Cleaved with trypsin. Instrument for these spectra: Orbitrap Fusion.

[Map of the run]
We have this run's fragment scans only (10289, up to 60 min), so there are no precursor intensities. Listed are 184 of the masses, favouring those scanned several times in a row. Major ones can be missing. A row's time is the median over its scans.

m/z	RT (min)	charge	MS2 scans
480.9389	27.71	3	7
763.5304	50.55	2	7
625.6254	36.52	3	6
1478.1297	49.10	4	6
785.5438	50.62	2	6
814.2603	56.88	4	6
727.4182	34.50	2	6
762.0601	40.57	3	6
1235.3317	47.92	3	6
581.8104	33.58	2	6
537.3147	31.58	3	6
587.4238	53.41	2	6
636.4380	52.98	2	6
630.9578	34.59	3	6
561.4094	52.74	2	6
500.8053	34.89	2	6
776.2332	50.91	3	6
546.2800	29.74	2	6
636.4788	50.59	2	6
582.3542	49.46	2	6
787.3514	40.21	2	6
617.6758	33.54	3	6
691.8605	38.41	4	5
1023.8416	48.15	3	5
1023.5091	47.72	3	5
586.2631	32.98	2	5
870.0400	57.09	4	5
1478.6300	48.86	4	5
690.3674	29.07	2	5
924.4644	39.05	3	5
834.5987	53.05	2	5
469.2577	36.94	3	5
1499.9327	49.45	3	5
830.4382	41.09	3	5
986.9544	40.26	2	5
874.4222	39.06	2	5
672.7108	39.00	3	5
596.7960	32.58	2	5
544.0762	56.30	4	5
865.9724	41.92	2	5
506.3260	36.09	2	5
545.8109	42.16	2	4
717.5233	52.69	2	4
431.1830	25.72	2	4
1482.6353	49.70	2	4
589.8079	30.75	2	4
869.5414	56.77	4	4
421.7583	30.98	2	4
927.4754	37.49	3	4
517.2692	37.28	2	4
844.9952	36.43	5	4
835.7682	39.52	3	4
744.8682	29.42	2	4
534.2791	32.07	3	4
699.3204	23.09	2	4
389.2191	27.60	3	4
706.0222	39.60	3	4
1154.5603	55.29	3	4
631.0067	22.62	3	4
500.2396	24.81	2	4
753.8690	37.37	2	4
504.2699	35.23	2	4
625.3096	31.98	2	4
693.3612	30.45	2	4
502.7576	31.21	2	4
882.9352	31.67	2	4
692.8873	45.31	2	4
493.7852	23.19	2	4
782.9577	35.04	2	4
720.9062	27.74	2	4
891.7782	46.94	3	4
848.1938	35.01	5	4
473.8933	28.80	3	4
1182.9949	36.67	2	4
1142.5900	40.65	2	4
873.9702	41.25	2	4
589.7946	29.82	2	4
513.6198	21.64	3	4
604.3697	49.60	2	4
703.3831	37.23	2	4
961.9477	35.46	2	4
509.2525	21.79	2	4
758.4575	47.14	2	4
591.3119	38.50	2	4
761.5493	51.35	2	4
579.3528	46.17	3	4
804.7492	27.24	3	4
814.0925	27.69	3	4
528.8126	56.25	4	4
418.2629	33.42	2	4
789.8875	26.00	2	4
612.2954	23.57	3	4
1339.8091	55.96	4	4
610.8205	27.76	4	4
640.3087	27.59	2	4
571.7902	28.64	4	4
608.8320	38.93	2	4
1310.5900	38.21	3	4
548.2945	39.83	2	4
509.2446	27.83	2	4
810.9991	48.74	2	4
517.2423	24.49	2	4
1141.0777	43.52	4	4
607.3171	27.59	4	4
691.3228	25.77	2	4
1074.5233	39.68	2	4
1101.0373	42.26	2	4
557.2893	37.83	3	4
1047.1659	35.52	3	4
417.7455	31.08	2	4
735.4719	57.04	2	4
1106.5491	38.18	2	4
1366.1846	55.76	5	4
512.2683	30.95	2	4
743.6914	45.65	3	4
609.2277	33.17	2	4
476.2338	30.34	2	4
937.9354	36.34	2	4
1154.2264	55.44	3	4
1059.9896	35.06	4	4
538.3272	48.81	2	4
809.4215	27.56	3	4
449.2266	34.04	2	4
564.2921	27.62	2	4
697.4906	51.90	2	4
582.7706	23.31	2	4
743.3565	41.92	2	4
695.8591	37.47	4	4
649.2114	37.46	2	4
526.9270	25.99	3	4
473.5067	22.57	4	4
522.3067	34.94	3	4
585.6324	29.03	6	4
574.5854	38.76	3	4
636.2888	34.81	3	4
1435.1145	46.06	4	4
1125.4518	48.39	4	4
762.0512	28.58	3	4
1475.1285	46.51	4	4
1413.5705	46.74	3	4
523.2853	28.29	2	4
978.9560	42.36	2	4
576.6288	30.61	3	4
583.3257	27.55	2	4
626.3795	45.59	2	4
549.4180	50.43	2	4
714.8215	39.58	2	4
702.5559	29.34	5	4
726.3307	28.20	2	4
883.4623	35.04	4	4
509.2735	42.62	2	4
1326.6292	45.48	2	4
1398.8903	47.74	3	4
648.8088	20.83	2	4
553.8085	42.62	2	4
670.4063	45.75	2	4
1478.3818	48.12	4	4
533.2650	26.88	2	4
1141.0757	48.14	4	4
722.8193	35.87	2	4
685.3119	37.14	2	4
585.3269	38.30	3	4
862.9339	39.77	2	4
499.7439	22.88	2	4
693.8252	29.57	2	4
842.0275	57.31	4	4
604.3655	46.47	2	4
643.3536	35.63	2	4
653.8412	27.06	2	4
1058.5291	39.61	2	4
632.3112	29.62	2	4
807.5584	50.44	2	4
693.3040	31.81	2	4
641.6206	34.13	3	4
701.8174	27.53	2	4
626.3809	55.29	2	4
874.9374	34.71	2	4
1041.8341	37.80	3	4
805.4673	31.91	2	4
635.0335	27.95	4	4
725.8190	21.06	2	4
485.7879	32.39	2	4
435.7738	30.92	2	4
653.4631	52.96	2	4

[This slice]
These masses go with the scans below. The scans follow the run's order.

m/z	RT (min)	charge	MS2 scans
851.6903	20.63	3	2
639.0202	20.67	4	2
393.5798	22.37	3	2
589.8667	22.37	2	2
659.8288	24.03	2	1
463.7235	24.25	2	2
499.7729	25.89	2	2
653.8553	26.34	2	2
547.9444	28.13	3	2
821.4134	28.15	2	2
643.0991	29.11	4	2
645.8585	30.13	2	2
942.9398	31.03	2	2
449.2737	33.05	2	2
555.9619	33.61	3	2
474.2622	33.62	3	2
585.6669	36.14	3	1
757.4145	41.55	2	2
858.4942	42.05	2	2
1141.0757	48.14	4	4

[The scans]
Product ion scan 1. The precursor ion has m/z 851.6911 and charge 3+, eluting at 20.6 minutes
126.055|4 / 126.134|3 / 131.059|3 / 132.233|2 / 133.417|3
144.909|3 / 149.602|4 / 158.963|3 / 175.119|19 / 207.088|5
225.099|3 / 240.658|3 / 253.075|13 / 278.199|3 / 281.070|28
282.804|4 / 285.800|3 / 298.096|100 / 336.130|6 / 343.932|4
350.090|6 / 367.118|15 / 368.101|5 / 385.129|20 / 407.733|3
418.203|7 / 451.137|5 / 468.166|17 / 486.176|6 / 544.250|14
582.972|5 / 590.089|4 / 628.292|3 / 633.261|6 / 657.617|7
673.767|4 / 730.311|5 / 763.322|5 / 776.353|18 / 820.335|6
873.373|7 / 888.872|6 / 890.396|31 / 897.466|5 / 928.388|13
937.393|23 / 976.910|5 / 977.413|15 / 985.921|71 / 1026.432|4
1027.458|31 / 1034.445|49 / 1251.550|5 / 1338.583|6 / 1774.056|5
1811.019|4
Candidates:
#1 C[Carbamidomethyl]HSTPPPHDADSSHHNGTAEQDR (99%)
Peak labels:
b2: 298.096
y18++: 985.921
y19++: 1034.445
y8: 890.396
y9: 1027.458
y17++: 937.393
b3: 385.129
y1: 175.119
y7: 776.353
b4-H2O: 468.166
y18-NH3++: 977.413
b3-H2O: 367.118
internal PPPHD: 544.250
y17-H2O++: 928.388
y3: 418.203
y8-NH3: 873.373
internal PPHDAD: 633.261
y15++: 820.335
b4: 486.176
y12: 1338.583
y16++: 888.872
internal HS-H2O: 207.088
y11: 1251.550
y18-H2O++: 976.910
internal HS: 225.099

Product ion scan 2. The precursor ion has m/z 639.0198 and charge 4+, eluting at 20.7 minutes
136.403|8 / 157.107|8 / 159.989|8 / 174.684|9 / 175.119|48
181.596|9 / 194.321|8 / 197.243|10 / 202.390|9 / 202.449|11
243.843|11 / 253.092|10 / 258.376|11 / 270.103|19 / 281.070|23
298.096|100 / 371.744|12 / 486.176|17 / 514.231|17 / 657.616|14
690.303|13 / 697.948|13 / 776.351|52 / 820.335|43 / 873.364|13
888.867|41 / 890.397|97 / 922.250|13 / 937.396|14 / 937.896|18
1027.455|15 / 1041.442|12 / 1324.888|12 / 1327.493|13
Same neutral mass as scan 1, at another charge and at about the same time. The peaks in common include scan 1's b4, y1, y7, y8, y9, y15++, y16++ and y17++.
Candidates:
#1 C[Carbamidomethyl]HSTPPPHDADSSHHNGTAEQDR (90%)
Peak labels:
b2: 298.096
y8: 890.397
y7: 776.351
y1: 175.119
y15++: 820.335
y16++: 888.867
a2: 270.103
y17++ 13C: 937.896
b4: 486.176
y9++: 514.231
y9: 1027.455
y18+++: 657.616
y17++: 937.396
y8-NH3: 873.364
internal HD: 253.092
y1-H2O: 157.107

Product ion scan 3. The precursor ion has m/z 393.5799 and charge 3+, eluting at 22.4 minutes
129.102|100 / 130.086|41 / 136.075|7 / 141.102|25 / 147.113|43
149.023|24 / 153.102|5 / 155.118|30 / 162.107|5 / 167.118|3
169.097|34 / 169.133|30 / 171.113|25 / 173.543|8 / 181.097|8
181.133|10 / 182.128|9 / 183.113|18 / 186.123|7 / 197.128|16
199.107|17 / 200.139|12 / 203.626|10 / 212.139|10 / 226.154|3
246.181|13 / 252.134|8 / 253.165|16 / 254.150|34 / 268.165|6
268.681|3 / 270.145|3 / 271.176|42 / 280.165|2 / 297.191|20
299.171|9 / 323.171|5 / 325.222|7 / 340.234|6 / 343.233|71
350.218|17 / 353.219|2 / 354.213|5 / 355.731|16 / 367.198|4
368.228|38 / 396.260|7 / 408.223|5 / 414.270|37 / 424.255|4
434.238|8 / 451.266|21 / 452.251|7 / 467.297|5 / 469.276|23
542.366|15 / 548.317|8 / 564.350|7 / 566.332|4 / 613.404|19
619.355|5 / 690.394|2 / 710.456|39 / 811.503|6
Candidates:
#1 KAAPTPAKVPAK (99%)
Peak labels:
y1-H2O: 129.102
y1: 147.113
b3: 271.176
y1-NH3: 130.086
y7: 710.456
b4: 368.228
y4: 414.270
b3-NH3: 254.150
internal AP: 169.097
internal VP-CO: 169.133
internal PT-CO: 171.113
internal AP-CO: 141.102
b5: 469.276
b5-H2O: 451.266
y3-H2O: 297.191
y6: 613.404
b2-NH3: 183.113
internal PT: 199.107
b4-H2O: 350.218
b3-H2O: 253.165
internal VP: 197.128
y7++: 355.731
y5: 542.366
b2: 200.139
b2-H2O: 182.128
internal APT-H2O: 252.134
b6-H2O: 548.317
internal PT-H2O: 181.097
internal PAKVPA: 564.350
y4-H2O: 396.260
internal KVP: 325.222
b5-NH3: 452.251
y8: 811.503
internal VPA: 268.165
a4: 340.234
b7-H2O: 619.355
b6: 566.332
b9-NH3++: 424.255
internal APTP: 367.198
internal APT: 270.145

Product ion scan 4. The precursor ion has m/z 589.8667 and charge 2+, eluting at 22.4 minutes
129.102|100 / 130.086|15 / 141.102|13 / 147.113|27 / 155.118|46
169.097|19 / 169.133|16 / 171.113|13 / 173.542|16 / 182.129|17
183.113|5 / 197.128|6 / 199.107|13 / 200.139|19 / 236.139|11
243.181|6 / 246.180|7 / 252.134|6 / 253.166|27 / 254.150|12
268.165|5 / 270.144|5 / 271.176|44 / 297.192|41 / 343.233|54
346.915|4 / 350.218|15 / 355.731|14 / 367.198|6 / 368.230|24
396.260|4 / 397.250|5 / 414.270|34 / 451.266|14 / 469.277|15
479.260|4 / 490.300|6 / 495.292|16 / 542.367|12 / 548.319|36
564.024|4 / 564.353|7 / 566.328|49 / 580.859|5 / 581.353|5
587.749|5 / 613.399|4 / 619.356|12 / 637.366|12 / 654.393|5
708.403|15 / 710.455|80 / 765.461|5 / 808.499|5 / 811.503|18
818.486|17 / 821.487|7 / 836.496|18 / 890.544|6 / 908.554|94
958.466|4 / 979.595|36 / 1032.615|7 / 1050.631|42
The same neutral mass as scan 3, in a different charge state and at about the same time. The peaks in common include scan 3's b6, y1, y4, y5, y6, y7, y7++ and y8.
Candidates:
#1 KAAPTPAKVPAK (98%)
Peak labels:
y1-H2O: 129.102
y9: 908.554
y7: 710.455
b6: 566.328
b3: 271.176
y11: 1050.631
y3-H2O: 297.192
y10: 979.595
b6-H2O: 548.319
y4: 414.270
b3-H2O: 253.166
y1: 147.113
b4: 368.230
internal AP: 169.097
b2: 200.139
y8: 811.503
b2-H2O: 182.129
internal VP-CO: 169.133
internal PTPAK: 495.292
b4-H2O: 350.218
b5: 469.277
y1-NH3: 130.086
y7++: 355.731
b5-H2O: 451.266
internal PT: 199.107
internal AP-CO: 141.102
internal PT-CO: 171.113
b7: 637.366
y5: 542.367
b7-H2O: 619.356
b3-NH3: 254.150
b11: 1032.615
internal PAKVPA: 564.353
internal APTP: 367.198
internal VP: 197.128
y9-H2O: 890.544
y10++: 490.300
internal APT-H2O: 252.134
a3: 243.181
internal VPA: 268.165
p-NH3++: 581.353
b2-NH3: 183.113
b8: 765.461
p-H2O++: 580.859
internal APT: 270.144
y6: 613.399
y4-H2O: 396.260

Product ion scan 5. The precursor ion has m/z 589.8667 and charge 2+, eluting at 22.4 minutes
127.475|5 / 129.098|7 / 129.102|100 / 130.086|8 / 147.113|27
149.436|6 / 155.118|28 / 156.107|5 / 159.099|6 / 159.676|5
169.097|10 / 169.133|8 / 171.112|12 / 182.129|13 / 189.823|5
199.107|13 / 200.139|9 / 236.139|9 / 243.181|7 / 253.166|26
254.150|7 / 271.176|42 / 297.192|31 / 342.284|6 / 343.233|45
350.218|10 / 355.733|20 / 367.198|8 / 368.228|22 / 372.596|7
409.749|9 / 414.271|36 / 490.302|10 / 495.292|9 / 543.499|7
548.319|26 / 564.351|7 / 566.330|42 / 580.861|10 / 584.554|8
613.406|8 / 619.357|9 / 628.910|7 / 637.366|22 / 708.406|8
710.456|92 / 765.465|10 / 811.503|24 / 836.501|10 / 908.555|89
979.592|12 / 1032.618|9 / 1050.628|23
The same precursor as scan 4 and at about the same time. The peaks in common include scan 4's y6, y7, y7++, y8, y9, y10, y10++ and y11.
Candidates:
#1 KAAPTPAKVPAK (98%)
Peak labels:
y1-H2O: 129.102
y7: 710.456
y9: 908.555
b6: 566.330
b3: 271.176
y4: 414.271
y3-H2O: 297.192
y1: 147.113
b6-H2O: 548.319
b3-H2O: 253.166
y8: 811.503
y11: 1050.628
b7: 637.366
b4: 368.228
y7++: 355.733
b2-H2O: 182.129
internal PT: 199.107
y10: 979.592
internal PT-CO: 171.112
p-H2O++: 580.861
y10++: 490.302
b8: 765.465
b4-H2O: 350.218
internal AP: 169.097
b7-H2O: 619.357
b11: 1032.618
internal PTPAK: 495.292
b2: 200.139
y6: 613.406
y1-NH3: 130.086
internal APTP: 367.198
internal PAKVPA: 564.351
a3: 243.181
b3-NH3: 254.150

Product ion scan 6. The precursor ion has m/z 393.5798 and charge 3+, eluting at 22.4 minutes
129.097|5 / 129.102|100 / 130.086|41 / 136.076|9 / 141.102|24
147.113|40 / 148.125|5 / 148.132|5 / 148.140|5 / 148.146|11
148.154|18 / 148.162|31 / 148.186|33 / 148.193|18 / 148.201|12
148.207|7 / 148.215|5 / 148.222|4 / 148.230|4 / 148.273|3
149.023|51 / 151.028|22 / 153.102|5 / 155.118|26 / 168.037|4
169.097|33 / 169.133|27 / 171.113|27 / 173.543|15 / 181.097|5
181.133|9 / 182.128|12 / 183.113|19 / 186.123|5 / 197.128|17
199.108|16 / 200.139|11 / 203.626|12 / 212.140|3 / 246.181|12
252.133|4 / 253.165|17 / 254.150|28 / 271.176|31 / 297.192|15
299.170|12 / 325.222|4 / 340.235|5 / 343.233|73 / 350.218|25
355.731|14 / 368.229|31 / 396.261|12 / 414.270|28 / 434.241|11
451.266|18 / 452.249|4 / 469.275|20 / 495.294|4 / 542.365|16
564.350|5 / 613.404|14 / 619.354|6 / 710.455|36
The same precursor as scan 3 and at about the same time. The peaks in common include that scan's b4, b5, y1, y4, y5, y6, y7 and y7++.
Candidates:
#1 KAAPTPAKVPAK (99%)
Peak labels:
y1-H2O: 129.102
y1-NH3: 130.086
y1: 147.113
y7: 710.455
b4: 368.229
b3: 271.176
y4: 414.270
b3-NH3: 254.150
b4-H2O: 350.218
b5: 469.275
b2-NH3: 183.113
b5-H2O: 451.266
b3-H2O: 253.165
y5: 542.365
y3-H2O: 297.192
y7++: 355.731
y6: 613.404
b2-H2O: 182.128
y4-H2O: 396.261
b2: 200.139
b7-H2O: 619.354
a4: 340.235
internal PAKVPA: 564.350
internal KVP: 325.222
b5-NH3: 452.249
internal PTPAK: 495.294

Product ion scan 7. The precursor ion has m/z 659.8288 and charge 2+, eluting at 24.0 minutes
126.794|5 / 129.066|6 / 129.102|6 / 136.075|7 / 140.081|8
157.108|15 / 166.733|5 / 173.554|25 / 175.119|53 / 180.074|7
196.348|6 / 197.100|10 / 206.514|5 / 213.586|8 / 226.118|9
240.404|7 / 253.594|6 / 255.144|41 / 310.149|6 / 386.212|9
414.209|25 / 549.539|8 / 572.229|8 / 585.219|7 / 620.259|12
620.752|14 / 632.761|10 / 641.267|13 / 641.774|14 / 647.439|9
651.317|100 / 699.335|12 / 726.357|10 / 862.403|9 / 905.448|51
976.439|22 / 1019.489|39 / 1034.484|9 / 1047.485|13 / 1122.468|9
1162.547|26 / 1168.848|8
Candidates:
#1 RQEPTSYNAPR (99%)
Peak labels:
p-NH3++: 651.317
y1: 175.119
y8: 905.448
y2-NH3: 255.144
a9: 1019.489
y10: 1162.547
b3: 414.209
b8: 976.439
y1-H2O: 157.108
b9: 1047.485
b6: 699.335
y9: 1034.484
a3: 386.212
b7: 862.403
imm(Y): 136.075

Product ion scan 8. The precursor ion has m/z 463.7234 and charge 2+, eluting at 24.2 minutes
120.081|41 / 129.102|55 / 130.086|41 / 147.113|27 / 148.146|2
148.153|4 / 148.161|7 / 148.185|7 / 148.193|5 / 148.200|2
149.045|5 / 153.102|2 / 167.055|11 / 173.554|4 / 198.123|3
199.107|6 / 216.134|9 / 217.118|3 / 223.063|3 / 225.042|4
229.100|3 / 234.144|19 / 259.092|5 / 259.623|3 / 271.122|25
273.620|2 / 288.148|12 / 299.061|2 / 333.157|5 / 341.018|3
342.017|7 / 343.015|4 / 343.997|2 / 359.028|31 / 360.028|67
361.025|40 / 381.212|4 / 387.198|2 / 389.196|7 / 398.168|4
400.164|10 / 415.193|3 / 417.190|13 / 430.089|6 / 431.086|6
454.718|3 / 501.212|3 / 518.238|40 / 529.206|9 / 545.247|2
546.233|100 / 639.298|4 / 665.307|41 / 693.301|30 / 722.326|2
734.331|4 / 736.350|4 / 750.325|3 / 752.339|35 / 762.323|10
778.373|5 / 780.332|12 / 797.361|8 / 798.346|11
Candidates:
#1 MREEFSK (99%)
Peak labels:
b4: 546.233
y1-H2O: 129.102
y1-NH3: 130.086
imm(F): 120.081
a5: 665.307
a4: 518.238
a6: 752.339
b5: 693.301
y1: 147.113
b2-NH3: 271.122
y2: 234.144
b3: 417.190
b6: 780.332
b2: 288.148
b6-H2O: 762.323
b3-NH3: 400.164
y2-H2O: 216.134
b4-NH3: 529.206
a3: 389.196
y6-NH3: 778.373
internal EE: 259.092
y3: 381.212
y5: 639.298
y2-NH3: 217.118
p-H2O++: 454.718
internal REE: 415.193
b4++: 273.620

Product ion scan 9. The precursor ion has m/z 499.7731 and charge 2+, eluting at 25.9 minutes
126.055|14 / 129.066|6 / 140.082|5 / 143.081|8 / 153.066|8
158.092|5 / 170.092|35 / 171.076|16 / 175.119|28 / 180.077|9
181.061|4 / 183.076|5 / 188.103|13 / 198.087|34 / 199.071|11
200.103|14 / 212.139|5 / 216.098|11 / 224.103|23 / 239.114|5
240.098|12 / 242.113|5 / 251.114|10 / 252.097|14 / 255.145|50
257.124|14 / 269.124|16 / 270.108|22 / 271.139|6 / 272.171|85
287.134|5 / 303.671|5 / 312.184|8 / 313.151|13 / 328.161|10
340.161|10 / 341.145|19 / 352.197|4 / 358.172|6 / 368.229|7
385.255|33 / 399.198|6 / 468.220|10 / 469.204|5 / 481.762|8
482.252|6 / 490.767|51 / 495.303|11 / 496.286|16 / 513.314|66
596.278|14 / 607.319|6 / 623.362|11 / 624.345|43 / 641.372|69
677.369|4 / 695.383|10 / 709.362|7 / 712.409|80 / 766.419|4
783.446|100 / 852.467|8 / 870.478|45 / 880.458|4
Candidates:
#1 QSAAQQLPR (99%)
Peak labels:
y7: 783.446
y2: 272.171
y6: 712.409
y5: 641.372
y4: 513.314
p-H2O++: 490.767
y2-NH3: 255.145
y8: 870.478
y5-NH3: 624.345
b2-H2O: 198.087
y3: 385.255
y1: 175.119
b3-NH3: 270.108
b4-NH3: 341.145
b3-H2O: 269.124
y4-NH3: 496.286
b6-H2O: 596.278
internal QQ: 257.124
internal AQ: 200.103
a2: 188.103
y4-H2O: 495.303
b2: 216.098
b2-NH3: 199.071
y6-NH3: 695.383
internal AQQ: 328.161
b5-H2O: 468.220
b4-H2O: 340.161
y8-H2O: 852.467
internal AA: 143.081
y3-NH3: 368.229
b7-H2O: 709.362
internal AAQ: 271.139
b4: 358.172
internal AAQQ: 399.198
b3: 287.134
b5-NH3: 469.204
y1-NH3: 158.092
y7-NH3: 766.419

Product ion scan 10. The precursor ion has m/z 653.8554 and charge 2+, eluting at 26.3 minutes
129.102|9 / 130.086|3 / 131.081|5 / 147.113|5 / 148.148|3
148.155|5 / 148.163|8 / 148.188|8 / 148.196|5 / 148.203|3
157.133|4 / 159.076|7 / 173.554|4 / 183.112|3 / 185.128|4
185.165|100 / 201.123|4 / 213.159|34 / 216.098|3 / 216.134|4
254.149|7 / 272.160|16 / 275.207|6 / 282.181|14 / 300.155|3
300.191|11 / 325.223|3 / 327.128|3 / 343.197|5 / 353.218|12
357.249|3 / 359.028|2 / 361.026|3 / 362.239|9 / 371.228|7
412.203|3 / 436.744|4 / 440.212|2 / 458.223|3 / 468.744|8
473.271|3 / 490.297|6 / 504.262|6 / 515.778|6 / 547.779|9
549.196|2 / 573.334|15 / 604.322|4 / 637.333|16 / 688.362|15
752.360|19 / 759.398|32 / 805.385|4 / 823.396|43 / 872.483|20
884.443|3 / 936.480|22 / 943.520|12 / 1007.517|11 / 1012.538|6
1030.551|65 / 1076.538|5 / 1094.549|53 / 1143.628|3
Candidates:
#1 VISALADM[Oxidation]QSKK (99%)
Peak labels:
a2: 185.165
y10-CH4SO: 1030.551
y10: 1094.549
y7: 823.396
b2: 213.159
y7-CH4SO: 759.398
y8: 936.480
y8-CH4SO: 872.483
y6: 752.360
y5: 637.333
internal ISA: 272.160
y5-CH4SO: 573.334
y6-CH4SO: 688.362
b3-H2O: 282.181
b4-H2O: 353.218
y9-CH4SO: 943.520
y9: 1007.517
b3: 300.191
y10++: 547.779
y3: 362.239
y1-H2O: 129.102
y8++: 468.744
internal ISA-H2O: 254.149
internal SA: 159.076
b4: 371.228
y2: 275.207
y4: 490.297
y10-CH4SO++: 515.778
y9++: 504.262
internal SA-CO: 131.081
y10-H2O: 1076.538
internal SALA: 343.197
y1: 147.113
internal AL-CO: 157.133
internal AL: 185.128
y7-H2O: 805.385
internal IS: 201.123
y11++: 604.322
internal SK: 216.134
y8-CH4SO++: 436.744
y1-NH3: 130.086
internal QS: 216.098
y11-CH4SO: 1143.628
y4-NH3: 473.271
internal LAD: 300.155
internal IS-H2O: 183.112
y7++: 412.203

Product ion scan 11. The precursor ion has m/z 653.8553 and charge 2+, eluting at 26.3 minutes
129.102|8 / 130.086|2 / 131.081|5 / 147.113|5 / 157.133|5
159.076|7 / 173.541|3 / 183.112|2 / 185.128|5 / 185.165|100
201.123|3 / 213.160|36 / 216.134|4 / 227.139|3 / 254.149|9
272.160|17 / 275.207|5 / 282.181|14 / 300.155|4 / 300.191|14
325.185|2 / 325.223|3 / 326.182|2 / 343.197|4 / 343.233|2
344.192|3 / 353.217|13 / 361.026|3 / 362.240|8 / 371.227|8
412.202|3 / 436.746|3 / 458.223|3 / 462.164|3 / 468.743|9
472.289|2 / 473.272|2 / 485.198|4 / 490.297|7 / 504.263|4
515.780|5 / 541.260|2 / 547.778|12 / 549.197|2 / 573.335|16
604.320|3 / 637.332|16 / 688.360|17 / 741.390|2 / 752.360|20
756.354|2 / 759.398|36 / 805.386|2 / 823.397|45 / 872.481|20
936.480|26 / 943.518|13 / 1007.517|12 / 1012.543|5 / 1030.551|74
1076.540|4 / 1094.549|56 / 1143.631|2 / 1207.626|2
The same precursor as scan 10 and at about the same time. Recurring here: that scan's y7++, y8, y8++, y9, y9++, y10, y10++ and y11++.
Candidates:
#1 VISALADM[Oxidation]QSKK (99%)
Peak labels:
a2: 185.165
y10-CH4SO: 1030.551
y10: 1094.549
y7: 823.397
y7-CH4SO: 759.398
b2: 213.160
y8: 936.480
y8-CH4SO: 872.481
y6: 752.360
internal ISA: 272.160
y6-CH4SO: 688.360
y5: 637.332
y5-CH4SO: 573.335
b3-H2O: 282.181
b3: 300.191
b4-H2O: 353.217
y9-CH4SO: 943.518
y9: 1007.517
y10++: 547.778
y8++: 468.743
internal ISA-H2O: 254.149
b4: 371.227
y3: 362.240
y1-H2O: 129.102
internal SA: 159.076
y4: 490.297
internal SA-CO: 131.081
y1: 147.113
y2: 275.207
y10-CH4SO++: 515.780
internal AL: 185.128
internal AL-CO: 157.133
y10-H2O: 1076.540
y9++: 504.263
internal LAD: 300.155
internal SK: 216.134
internal SALA: 343.197
internal ADM[Oxidation]Q: 462.164
internal IS: 201.123
y8-CH4SO++: 436.746
y11++: 604.320
internal QSK: 344.192
y7++: 412.202
y1-NH3: 130.086
y4-H2O: 472.289
a4: 343.233
y7-H2O: 805.386
y11-CH4SO: 1143.631
y4-NH3: 473.272
y11: 1207.626
internal IS-H2O: 183.112
internal QSK-H2O: 326.182

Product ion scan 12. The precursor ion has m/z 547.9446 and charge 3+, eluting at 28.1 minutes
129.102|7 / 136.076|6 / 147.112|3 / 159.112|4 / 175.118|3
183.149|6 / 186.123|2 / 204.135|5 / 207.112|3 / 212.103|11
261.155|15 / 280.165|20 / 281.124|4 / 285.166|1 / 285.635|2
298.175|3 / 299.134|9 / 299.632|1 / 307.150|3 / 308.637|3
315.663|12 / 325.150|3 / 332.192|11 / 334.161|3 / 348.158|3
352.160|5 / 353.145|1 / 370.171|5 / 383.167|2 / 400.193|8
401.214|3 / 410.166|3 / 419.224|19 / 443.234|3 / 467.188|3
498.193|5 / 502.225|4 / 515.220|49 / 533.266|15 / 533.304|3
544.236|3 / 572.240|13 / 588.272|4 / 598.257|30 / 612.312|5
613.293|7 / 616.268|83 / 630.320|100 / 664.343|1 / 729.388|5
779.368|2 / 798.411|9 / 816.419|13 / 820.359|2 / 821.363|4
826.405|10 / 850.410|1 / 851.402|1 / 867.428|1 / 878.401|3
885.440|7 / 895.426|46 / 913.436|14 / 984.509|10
Candidates:
#1 RQDDAPLNVPNSAGGK isolated at M+3 (55%)
#2 RQDDAPLN[Deamidated]VPNSAGGK isolated at M+2 (35%)
The 1 Da shift has two readings: isotope or deamidation.
Peak labels, assuming the first:
y7: 630.320
b4: 515.220
y5: 419.224
y3: 261.155
y6: 533.266
y7++: 315.663
internal PN: 212.103
y4: 332.192
y9-NH3: 826.405
internal PNS: 299.134
b3: 400.193
y7-NH3: 613.293
y1-H2O: 129.102
y8: 729.388
y7-H2O: 612.312
internal PNSA: 370.171
y2: 204.135
b4-NH3: 498.193
internal PNS-H2O: 281.124
y7-NH3++: 307.150
y1: 147.112
y5-H2O: 401.214
b7-NH3: 779.368
y2-H2O: 186.123
b3-NH3: 383.167
b2: 285.166

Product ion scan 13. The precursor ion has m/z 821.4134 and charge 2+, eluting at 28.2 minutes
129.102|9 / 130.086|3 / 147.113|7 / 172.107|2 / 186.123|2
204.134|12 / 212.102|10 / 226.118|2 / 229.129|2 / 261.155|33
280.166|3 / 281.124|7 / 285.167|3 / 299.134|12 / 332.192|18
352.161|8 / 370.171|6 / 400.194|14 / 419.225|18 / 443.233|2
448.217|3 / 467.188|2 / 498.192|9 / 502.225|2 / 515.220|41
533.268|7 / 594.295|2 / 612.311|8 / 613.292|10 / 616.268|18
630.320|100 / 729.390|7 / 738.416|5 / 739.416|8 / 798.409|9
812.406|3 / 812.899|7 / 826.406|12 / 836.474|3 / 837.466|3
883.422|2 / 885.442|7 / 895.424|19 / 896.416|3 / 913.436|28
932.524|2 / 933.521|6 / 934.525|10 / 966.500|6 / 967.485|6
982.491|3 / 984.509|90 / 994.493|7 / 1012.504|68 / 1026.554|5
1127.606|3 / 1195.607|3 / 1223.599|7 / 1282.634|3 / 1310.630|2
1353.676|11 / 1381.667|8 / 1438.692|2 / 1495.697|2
Candidates:
#1 RQDDAPLNVPNSAGGK isolated at M+3 (70%)
#2 RQDDAPLN[Deamidated]VPNSAGGK isolated at M+2 (20%)
The 1 Da shift has two readings: isotope or deamidation.
Peak labels, assuming the first:
y7: 630.320
b4: 515.220
y3: 261.155
y4: 332.192
y5: 419.225
b3: 400.194
y2: 204.134
y9-NH3: 826.406
internal PNS: 299.134
internal PN: 212.102
y7-NH3: 613.292
y1-H2O: 129.102
b4-NH3: 498.192
y7-H2O: 612.311
y6: 533.268
internal PNS-H2O: 281.124
y8: 729.390
y1: 147.113
internal PNSA: 370.171
b2: 285.167
y1-NH3: 130.086
y2-H2O: 186.123

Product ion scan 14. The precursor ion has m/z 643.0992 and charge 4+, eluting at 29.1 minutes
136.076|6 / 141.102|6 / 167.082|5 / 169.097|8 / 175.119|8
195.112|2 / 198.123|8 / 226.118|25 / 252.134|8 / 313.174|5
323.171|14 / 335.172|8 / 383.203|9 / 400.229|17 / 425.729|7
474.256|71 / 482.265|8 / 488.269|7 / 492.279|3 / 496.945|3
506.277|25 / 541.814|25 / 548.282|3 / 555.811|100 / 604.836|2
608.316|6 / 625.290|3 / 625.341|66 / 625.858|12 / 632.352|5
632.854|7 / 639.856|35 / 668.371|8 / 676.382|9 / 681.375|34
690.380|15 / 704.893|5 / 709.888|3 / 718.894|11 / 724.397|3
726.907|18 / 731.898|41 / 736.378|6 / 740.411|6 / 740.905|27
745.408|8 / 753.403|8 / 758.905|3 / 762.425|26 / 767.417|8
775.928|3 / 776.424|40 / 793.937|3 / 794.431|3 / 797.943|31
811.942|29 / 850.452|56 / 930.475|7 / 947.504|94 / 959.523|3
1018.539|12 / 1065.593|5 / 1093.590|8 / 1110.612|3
Candidates:
#1 RRQPVPGGYVPATTAAPPQPQPQR (99%)
Peak labels:
b10++: 555.811
y8: 947.504
y8++: 474.256
y5: 625.341
y7: 850.452
b14-H2O++: 731.898
b15++: 776.424
b12++: 639.856
b20+++: 681.375
b16++: 811.942
b14++: 740.905
internal QP: 226.118
b9++: 506.277
y3: 400.229
b13++: 690.380
internal PPQ: 323.171
y9: 1018.539
y3-NH3: 383.203
internal QP-CO: 198.123
b10-NH3: 1093.590
internal PA: 169.097
y6: 753.403
b15-H2O++: 767.417
y1: 175.119
y7++: 425.729
y8-NH3: 930.475
y5-NH3: 608.316
internal PA-CO: 141.102
imm(Y): 136.076
y6-NH3: 736.378
y5++: 313.174
b10: 1110.612
internal PPQPQ: 548.282
internal PP: 195.112

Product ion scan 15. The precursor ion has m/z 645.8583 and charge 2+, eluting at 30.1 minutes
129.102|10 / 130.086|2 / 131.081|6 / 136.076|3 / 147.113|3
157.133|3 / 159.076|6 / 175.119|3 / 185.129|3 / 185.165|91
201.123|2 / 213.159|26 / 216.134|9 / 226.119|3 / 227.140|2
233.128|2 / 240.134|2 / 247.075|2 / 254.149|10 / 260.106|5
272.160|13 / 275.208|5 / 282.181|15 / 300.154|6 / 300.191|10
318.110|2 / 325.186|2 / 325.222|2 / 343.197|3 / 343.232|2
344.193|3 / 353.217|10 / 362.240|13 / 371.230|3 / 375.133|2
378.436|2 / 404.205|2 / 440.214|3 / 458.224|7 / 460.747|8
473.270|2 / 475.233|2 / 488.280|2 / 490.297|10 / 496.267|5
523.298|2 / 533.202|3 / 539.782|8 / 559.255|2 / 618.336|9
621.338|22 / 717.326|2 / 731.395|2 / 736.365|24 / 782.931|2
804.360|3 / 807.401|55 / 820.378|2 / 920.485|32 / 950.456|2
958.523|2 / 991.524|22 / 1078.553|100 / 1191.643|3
Compared with scan 11, this peptide measures about 15.99 Da lighter. The peaks in common include scan 11's b2, b3, b4, y1, y2, y3 and y4. Moved by the same mass, divided by the ion's charge: scan 11's y5 to 621.338, y6 to 736.365, y7 to 807.401, y7++ to 404.205, y8 to 920.485.
Candidates:
#1 VISALADMQSKK (99%)
Peak labels:
y10: 1078.553
a2: 185.165
y7: 807.401
y8: 920.485
b2: 213.159
y6: 736.365
y9: 991.524
y5: 621.338
b3-H2O: 282.181
internal ISA: 272.160
y3: 362.240
b3: 300.191
y1-H2O: 129.102
b4-H2O: 353.217
internal ISA-H2O: 254.149
y4: 490.297
internal SK: 216.134
y8++: 460.747
y10++: 539.782
internal SA: 159.076
internal SA-CO: 131.081
internal LAD: 300.154
y2: 275.208
y9++: 496.267
internal MQ: 260.106
internal SALA: 343.197
internal QSK: 344.193
y1: 147.113
b4: 371.230
internal AL-CO: 157.133
y11: 1191.643
internal AL: 185.129
internal DMQ: 375.133
internal IS: 201.123
y1-NH3: 130.086
internal MQSK: 475.233
internal ADM: 318.110
y4-NH3: 473.270
a4: 343.232
internal DM: 247.075
y7++: 404.205

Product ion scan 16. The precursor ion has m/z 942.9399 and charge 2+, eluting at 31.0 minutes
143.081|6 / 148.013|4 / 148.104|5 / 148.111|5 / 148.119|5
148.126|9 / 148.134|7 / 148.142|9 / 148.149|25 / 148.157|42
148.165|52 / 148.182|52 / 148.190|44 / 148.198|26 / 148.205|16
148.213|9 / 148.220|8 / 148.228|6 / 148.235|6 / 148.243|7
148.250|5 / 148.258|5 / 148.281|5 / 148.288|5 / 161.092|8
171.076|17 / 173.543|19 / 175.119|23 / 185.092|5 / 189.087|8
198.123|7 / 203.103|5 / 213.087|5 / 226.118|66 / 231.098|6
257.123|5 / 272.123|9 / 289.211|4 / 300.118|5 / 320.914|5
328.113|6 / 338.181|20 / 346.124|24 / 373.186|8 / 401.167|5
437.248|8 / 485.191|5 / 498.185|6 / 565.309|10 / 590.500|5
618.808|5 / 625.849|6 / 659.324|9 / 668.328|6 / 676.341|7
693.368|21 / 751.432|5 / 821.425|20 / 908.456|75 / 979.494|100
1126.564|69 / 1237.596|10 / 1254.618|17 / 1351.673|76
Candidates:
#1 TSTEDPQFASQQQVYR (99%)
Peak labels:
y8: 979.494
y11: 1351.673
y7: 908.456
y9: 1126.564
internal PQ: 226.118
internal TED: 346.124
y1: 175.119
y5: 693.368
y2: 338.181
y6: 821.425
y10: 1254.618
b2-H2O: 171.076
y4: 565.309
y10-NH3: 1237.596
b3-H2O: 272.123
a2: 161.092
b2: 189.087
internal PQF: 373.186
y3: 437.248
y11++: 676.341
internal PQ-CO: 198.123
internal TE: 231.098
internal TED-H2O: 328.113
b4-H2O: 401.167
internal DP: 213.087
y10-H2O++: 618.808
internal DP-CO: 185.092
internal TE-CO: 203.103
internal QQ: 257.123

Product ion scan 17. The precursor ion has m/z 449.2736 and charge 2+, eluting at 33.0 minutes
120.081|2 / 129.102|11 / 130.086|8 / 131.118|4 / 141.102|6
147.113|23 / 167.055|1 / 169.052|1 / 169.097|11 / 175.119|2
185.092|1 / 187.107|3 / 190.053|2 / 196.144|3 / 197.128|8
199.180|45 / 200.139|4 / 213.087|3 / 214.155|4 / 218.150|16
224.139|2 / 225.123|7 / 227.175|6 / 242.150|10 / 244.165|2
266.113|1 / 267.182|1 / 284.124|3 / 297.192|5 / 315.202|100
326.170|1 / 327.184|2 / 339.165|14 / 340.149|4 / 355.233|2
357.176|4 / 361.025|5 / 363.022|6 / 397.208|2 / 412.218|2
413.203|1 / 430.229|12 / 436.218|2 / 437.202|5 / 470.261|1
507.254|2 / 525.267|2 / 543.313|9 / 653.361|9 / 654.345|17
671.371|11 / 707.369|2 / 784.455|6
Candidates:
#1 LLQLDPAK (99%)
Peak labels:
y3: 315.202
a2: 199.180
y1: 147.113
y6-NH3: 654.345
y2: 218.150
y4: 430.229
y6: 671.371
y1-H2O: 129.102
internal PA: 169.097
internal LQ: 242.150
y5: 543.313
y6-H2O: 653.361
y1-NH3: 130.086
y7: 784.455
internal PA-CO: 141.102
b2: 227.175
y3-H2O: 297.192
internal QLD: 357.176
internal LQ-CO: 214.155
y2-H2O: 200.139
internal DPA: 284.124
internal DP: 213.087
b3: 355.233
y4-H2O: 412.218
y6-H2O++: 327.184
internal LDPA: 397.208
internal DP-CO: 185.092
y4-NH3: 413.203
internal LQLD: 470.261
internal LDP: 326.170

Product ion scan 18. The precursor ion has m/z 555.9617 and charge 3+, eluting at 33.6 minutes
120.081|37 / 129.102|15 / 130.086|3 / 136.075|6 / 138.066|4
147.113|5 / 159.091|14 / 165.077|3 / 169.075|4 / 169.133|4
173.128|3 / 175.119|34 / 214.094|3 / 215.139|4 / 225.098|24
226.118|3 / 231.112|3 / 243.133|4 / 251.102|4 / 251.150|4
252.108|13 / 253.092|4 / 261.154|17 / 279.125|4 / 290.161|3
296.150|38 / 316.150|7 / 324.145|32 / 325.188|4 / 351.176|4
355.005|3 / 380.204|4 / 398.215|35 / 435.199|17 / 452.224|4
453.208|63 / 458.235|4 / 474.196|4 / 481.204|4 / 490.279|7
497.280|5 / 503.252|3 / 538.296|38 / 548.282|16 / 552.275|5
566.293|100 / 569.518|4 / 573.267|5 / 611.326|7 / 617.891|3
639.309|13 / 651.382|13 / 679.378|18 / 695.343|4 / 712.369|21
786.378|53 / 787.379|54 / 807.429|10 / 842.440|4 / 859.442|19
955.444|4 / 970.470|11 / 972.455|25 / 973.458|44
Candidates:
#1 HSLDLIQFTNVHNK (99%)
Peak labels:
b5: 566.293
b4: 453.208
a5: 538.296
imm(F): 120.081
y3: 398.215
b2: 225.098
y6: 712.369
y7: 859.442
b6: 679.378
y2: 261.154
b4-H2O: 435.199
b5-H2O: 548.282
y1-H2O: 129.102
a6: 651.382
internal HN: 252.108
y8-NH3: 970.470
b7: 807.429
internal SLD: 316.150
y5: 611.326
y4: 497.280
y1: 147.113
internal TNVH: 452.224
y6-NH3: 695.343
y3-H2O: 380.204
internal NVH: 351.176
y1-NH3: 130.086
Probably mixed in: HWFSYVDR, charge 2, m/z 555.26; its peaks: y1 175.119, b2 324.145, y4 552.275, y5 639.309, y6 786.378, y7 972.455

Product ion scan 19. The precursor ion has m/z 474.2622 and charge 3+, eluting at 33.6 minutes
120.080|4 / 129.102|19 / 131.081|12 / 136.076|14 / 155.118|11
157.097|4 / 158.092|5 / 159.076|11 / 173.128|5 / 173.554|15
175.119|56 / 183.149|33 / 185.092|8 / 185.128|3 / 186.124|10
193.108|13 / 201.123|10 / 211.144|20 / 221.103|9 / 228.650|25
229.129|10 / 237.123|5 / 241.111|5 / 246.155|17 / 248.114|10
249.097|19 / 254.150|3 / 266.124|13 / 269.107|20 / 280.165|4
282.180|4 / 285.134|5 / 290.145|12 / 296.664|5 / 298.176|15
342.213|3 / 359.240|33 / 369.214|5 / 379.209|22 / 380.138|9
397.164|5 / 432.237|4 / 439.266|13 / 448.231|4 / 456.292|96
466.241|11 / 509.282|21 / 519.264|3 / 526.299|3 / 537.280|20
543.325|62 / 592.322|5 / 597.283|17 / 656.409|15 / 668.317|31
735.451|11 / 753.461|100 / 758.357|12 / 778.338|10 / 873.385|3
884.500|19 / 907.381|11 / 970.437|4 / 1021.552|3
Candidates:
#1 ASLQHMPLSPLAR (99%)
Peak labels:
y7: 753.461
y4: 456.292
y5: 543.325
y1: 175.119
internal PL-CO: 183.149
y3: 359.240
b6: 668.317
y4++: 228.650
internal LQH: 379.209
a5: 509.282
b5: 537.280
internal HM: 269.107
internal PL: 211.144
y8: 884.500
y2: 246.155
y6: 656.409
internal PLS: 298.176
internal QH: 266.124
y4-NH3: 439.266
a2: 131.081
internal SLQH: 466.241
b2: 159.076
y7-H2O: 735.451
internal SL: 201.123
y2-NH3: 229.129
internal SP: 185.092
y1-NH3: 158.092
internal QHM: 397.164
internal HM-CO: 241.111
internal SPLA: 369.214
internal SL-CO: 173.128
internal PLS-H2O: 280.165
internal PLA: 282.180
internal SP-CO: 157.097
b3-H2O: 254.150
y3-NH3: 342.213
y5-NH3: 526.299
b5-H2O: 519.264
y9: 1021.552
internal LA: 185.128

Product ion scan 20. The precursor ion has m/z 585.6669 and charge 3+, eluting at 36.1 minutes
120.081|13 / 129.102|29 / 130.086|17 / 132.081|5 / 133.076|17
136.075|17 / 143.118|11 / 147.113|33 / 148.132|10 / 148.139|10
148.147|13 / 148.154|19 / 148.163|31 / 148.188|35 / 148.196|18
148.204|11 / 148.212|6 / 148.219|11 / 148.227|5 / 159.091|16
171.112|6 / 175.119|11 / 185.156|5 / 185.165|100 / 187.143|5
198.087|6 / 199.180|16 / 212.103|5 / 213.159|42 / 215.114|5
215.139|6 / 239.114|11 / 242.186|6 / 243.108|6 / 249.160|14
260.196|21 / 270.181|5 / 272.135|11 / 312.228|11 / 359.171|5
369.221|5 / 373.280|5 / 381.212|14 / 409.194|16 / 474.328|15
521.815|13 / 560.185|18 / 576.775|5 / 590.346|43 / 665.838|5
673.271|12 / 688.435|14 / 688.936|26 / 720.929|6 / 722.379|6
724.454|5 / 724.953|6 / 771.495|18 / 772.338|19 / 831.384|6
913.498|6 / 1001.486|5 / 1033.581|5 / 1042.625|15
Candidates:
#1 LVVLC[Trioxidation]HDRPTVTLLK (90%)
Peak labels:
a2: 185.165
y10++: 590.346
b2: 213.159
y1: 147.113
y1-H2O: 129.102
y2: 260.196
y7: 771.495
internal C[Trioxidation]HDR: 560.185
y1-NH3: 130.086
internal HDR: 409.194
y4: 474.328
y9: 1042.625
y9++: 521.815
b3: 312.228
y12++: 722.379
y2-H2O: 242.186
y11++: 665.838
y3: 373.280
y3++: 187.143

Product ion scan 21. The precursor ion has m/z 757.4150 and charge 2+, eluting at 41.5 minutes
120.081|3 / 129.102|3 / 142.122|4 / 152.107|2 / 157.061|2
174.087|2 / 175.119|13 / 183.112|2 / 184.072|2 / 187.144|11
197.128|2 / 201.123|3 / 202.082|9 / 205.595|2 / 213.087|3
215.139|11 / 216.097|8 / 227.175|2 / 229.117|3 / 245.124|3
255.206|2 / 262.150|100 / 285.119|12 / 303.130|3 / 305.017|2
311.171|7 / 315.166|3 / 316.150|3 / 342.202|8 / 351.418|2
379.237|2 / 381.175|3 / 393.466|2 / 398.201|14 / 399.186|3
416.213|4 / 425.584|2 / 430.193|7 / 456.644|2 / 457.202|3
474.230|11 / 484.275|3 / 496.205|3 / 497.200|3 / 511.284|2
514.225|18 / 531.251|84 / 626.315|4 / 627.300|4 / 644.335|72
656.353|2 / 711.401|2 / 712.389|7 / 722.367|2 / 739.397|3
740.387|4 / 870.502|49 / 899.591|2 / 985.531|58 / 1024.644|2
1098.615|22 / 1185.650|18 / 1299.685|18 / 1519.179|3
Candidates:
#1 LTNSLDLLIGPDSR (99%)
Peak labels:
y2: 262.150
y5: 531.251
y9: 985.531
y10: 1098.615
y12: 1299.685
y5-NH3: 514.225
y11: 1185.650
b4-H2O: 398.201
y1: 175.119
internal TNS-H2O: 285.119
b2: 215.139
y4: 474.230
a2: 187.144
internal NS: 202.082
internal LDL: 342.202
internal TN: 216.097
internal NSLD: 430.193
b3-H2O: 311.171
b7-NH3: 740.387
b4: 416.213
b6-NH3: 627.300
b6-H2O: 626.315
y4-NH3: 457.202
b4-NH3: 399.186
internal SL: 201.123
internal SLD: 316.150
b7-H2O: 739.397
internal PD: 213.087
internal LD: 229.117
y2-NH3: 245.124
internal TNS: 303.130
internal NSL: 315.166
b5-H2O: 511.284
b2-H2O: 197.128
internal NS-CO: 174.087
internal LL: 227.175
internal SL-H2O: 183.112
internal NS-H2O: 184.072

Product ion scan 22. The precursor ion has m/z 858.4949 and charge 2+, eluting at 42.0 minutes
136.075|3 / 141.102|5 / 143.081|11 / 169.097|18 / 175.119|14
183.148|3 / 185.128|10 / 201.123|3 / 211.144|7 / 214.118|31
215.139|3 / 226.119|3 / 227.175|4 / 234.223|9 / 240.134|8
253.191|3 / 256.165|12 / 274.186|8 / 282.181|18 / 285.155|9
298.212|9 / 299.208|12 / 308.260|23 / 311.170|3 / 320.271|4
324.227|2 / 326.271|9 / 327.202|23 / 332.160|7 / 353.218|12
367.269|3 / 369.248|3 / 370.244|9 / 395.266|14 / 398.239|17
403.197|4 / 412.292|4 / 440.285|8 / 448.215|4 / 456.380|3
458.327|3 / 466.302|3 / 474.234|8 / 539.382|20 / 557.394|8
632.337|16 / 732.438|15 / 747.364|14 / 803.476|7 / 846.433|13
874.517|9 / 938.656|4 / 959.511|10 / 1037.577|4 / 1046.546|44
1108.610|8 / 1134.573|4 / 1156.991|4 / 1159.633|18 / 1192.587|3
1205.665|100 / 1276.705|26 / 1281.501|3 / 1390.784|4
Candidates:
#1 AAALLAPAYAAPALLYR (99%)
Peak labels:
y11: 1205.665
b3: 214.118
y12: 1276.705
b4: 327.202
internal LAP: 282.181
y6: 732.438
internal LLAP: 395.266
y1: 175.119
a4: 299.208
internal LAPA: 353.218
internal AAL: 256.165
b2: 143.081
y8: 874.517
internal ALL: 298.212
b5: 440.285
internal PAYAA: 474.234
internal APA: 240.134
y10: 1108.610
y7: 803.476
internal PAY: 332.160
internal APAY: 403.197
y9: 1037.577
a5: 412.292
internal AALL: 369.248
internal AAPA: 311.170
imm(Y): 136.075

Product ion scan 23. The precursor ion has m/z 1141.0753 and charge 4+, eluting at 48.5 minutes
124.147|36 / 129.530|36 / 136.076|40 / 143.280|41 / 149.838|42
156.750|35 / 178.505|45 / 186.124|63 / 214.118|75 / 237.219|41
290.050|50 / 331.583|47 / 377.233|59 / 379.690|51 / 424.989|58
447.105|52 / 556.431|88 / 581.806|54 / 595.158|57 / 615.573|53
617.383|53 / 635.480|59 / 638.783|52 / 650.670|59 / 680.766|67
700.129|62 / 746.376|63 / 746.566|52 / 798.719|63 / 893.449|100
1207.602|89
Candidates: unidentified

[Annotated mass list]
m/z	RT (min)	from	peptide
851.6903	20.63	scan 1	C[Carbamidomethyl]HSTPPPHDADSSHHNGTAEQDR
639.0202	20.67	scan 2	C[Carbamidomethyl]HSTPPPHDADSSHHNGTAEQDR
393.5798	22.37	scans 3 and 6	KAAPTPAKVPAK
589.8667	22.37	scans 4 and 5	KAAPTPAKVPAK
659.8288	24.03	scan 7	RQEPTSYNAPR
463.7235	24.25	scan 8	MREEFSK
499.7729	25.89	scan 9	QSAAQQLPR
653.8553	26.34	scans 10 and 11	VISALADM[Oxidation]QSKK
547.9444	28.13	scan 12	RQDDAPLNVPNSAGGK isolated at M+3 (uncertain)
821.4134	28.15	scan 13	RQDDAPLNVPNSAGGK isolated at M+3 (uncertain)
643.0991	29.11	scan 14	RRQPVPGGYVPATTAAPPQPQPQR
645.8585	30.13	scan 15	VISALADMQSKK
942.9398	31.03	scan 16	TSTEDPQFASQQQVYR
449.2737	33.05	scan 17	LLQLDPAK
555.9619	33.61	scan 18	HSLDLIQFTNVHNK
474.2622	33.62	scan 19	ASLQHMPLSPLAR
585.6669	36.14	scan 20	LVVLC[Trioxidation]HDRPTVTLLK
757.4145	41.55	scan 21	LTNSLDLLIGPDSR
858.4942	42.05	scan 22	AAALLAPAYAAPALLYR
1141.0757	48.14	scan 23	unknown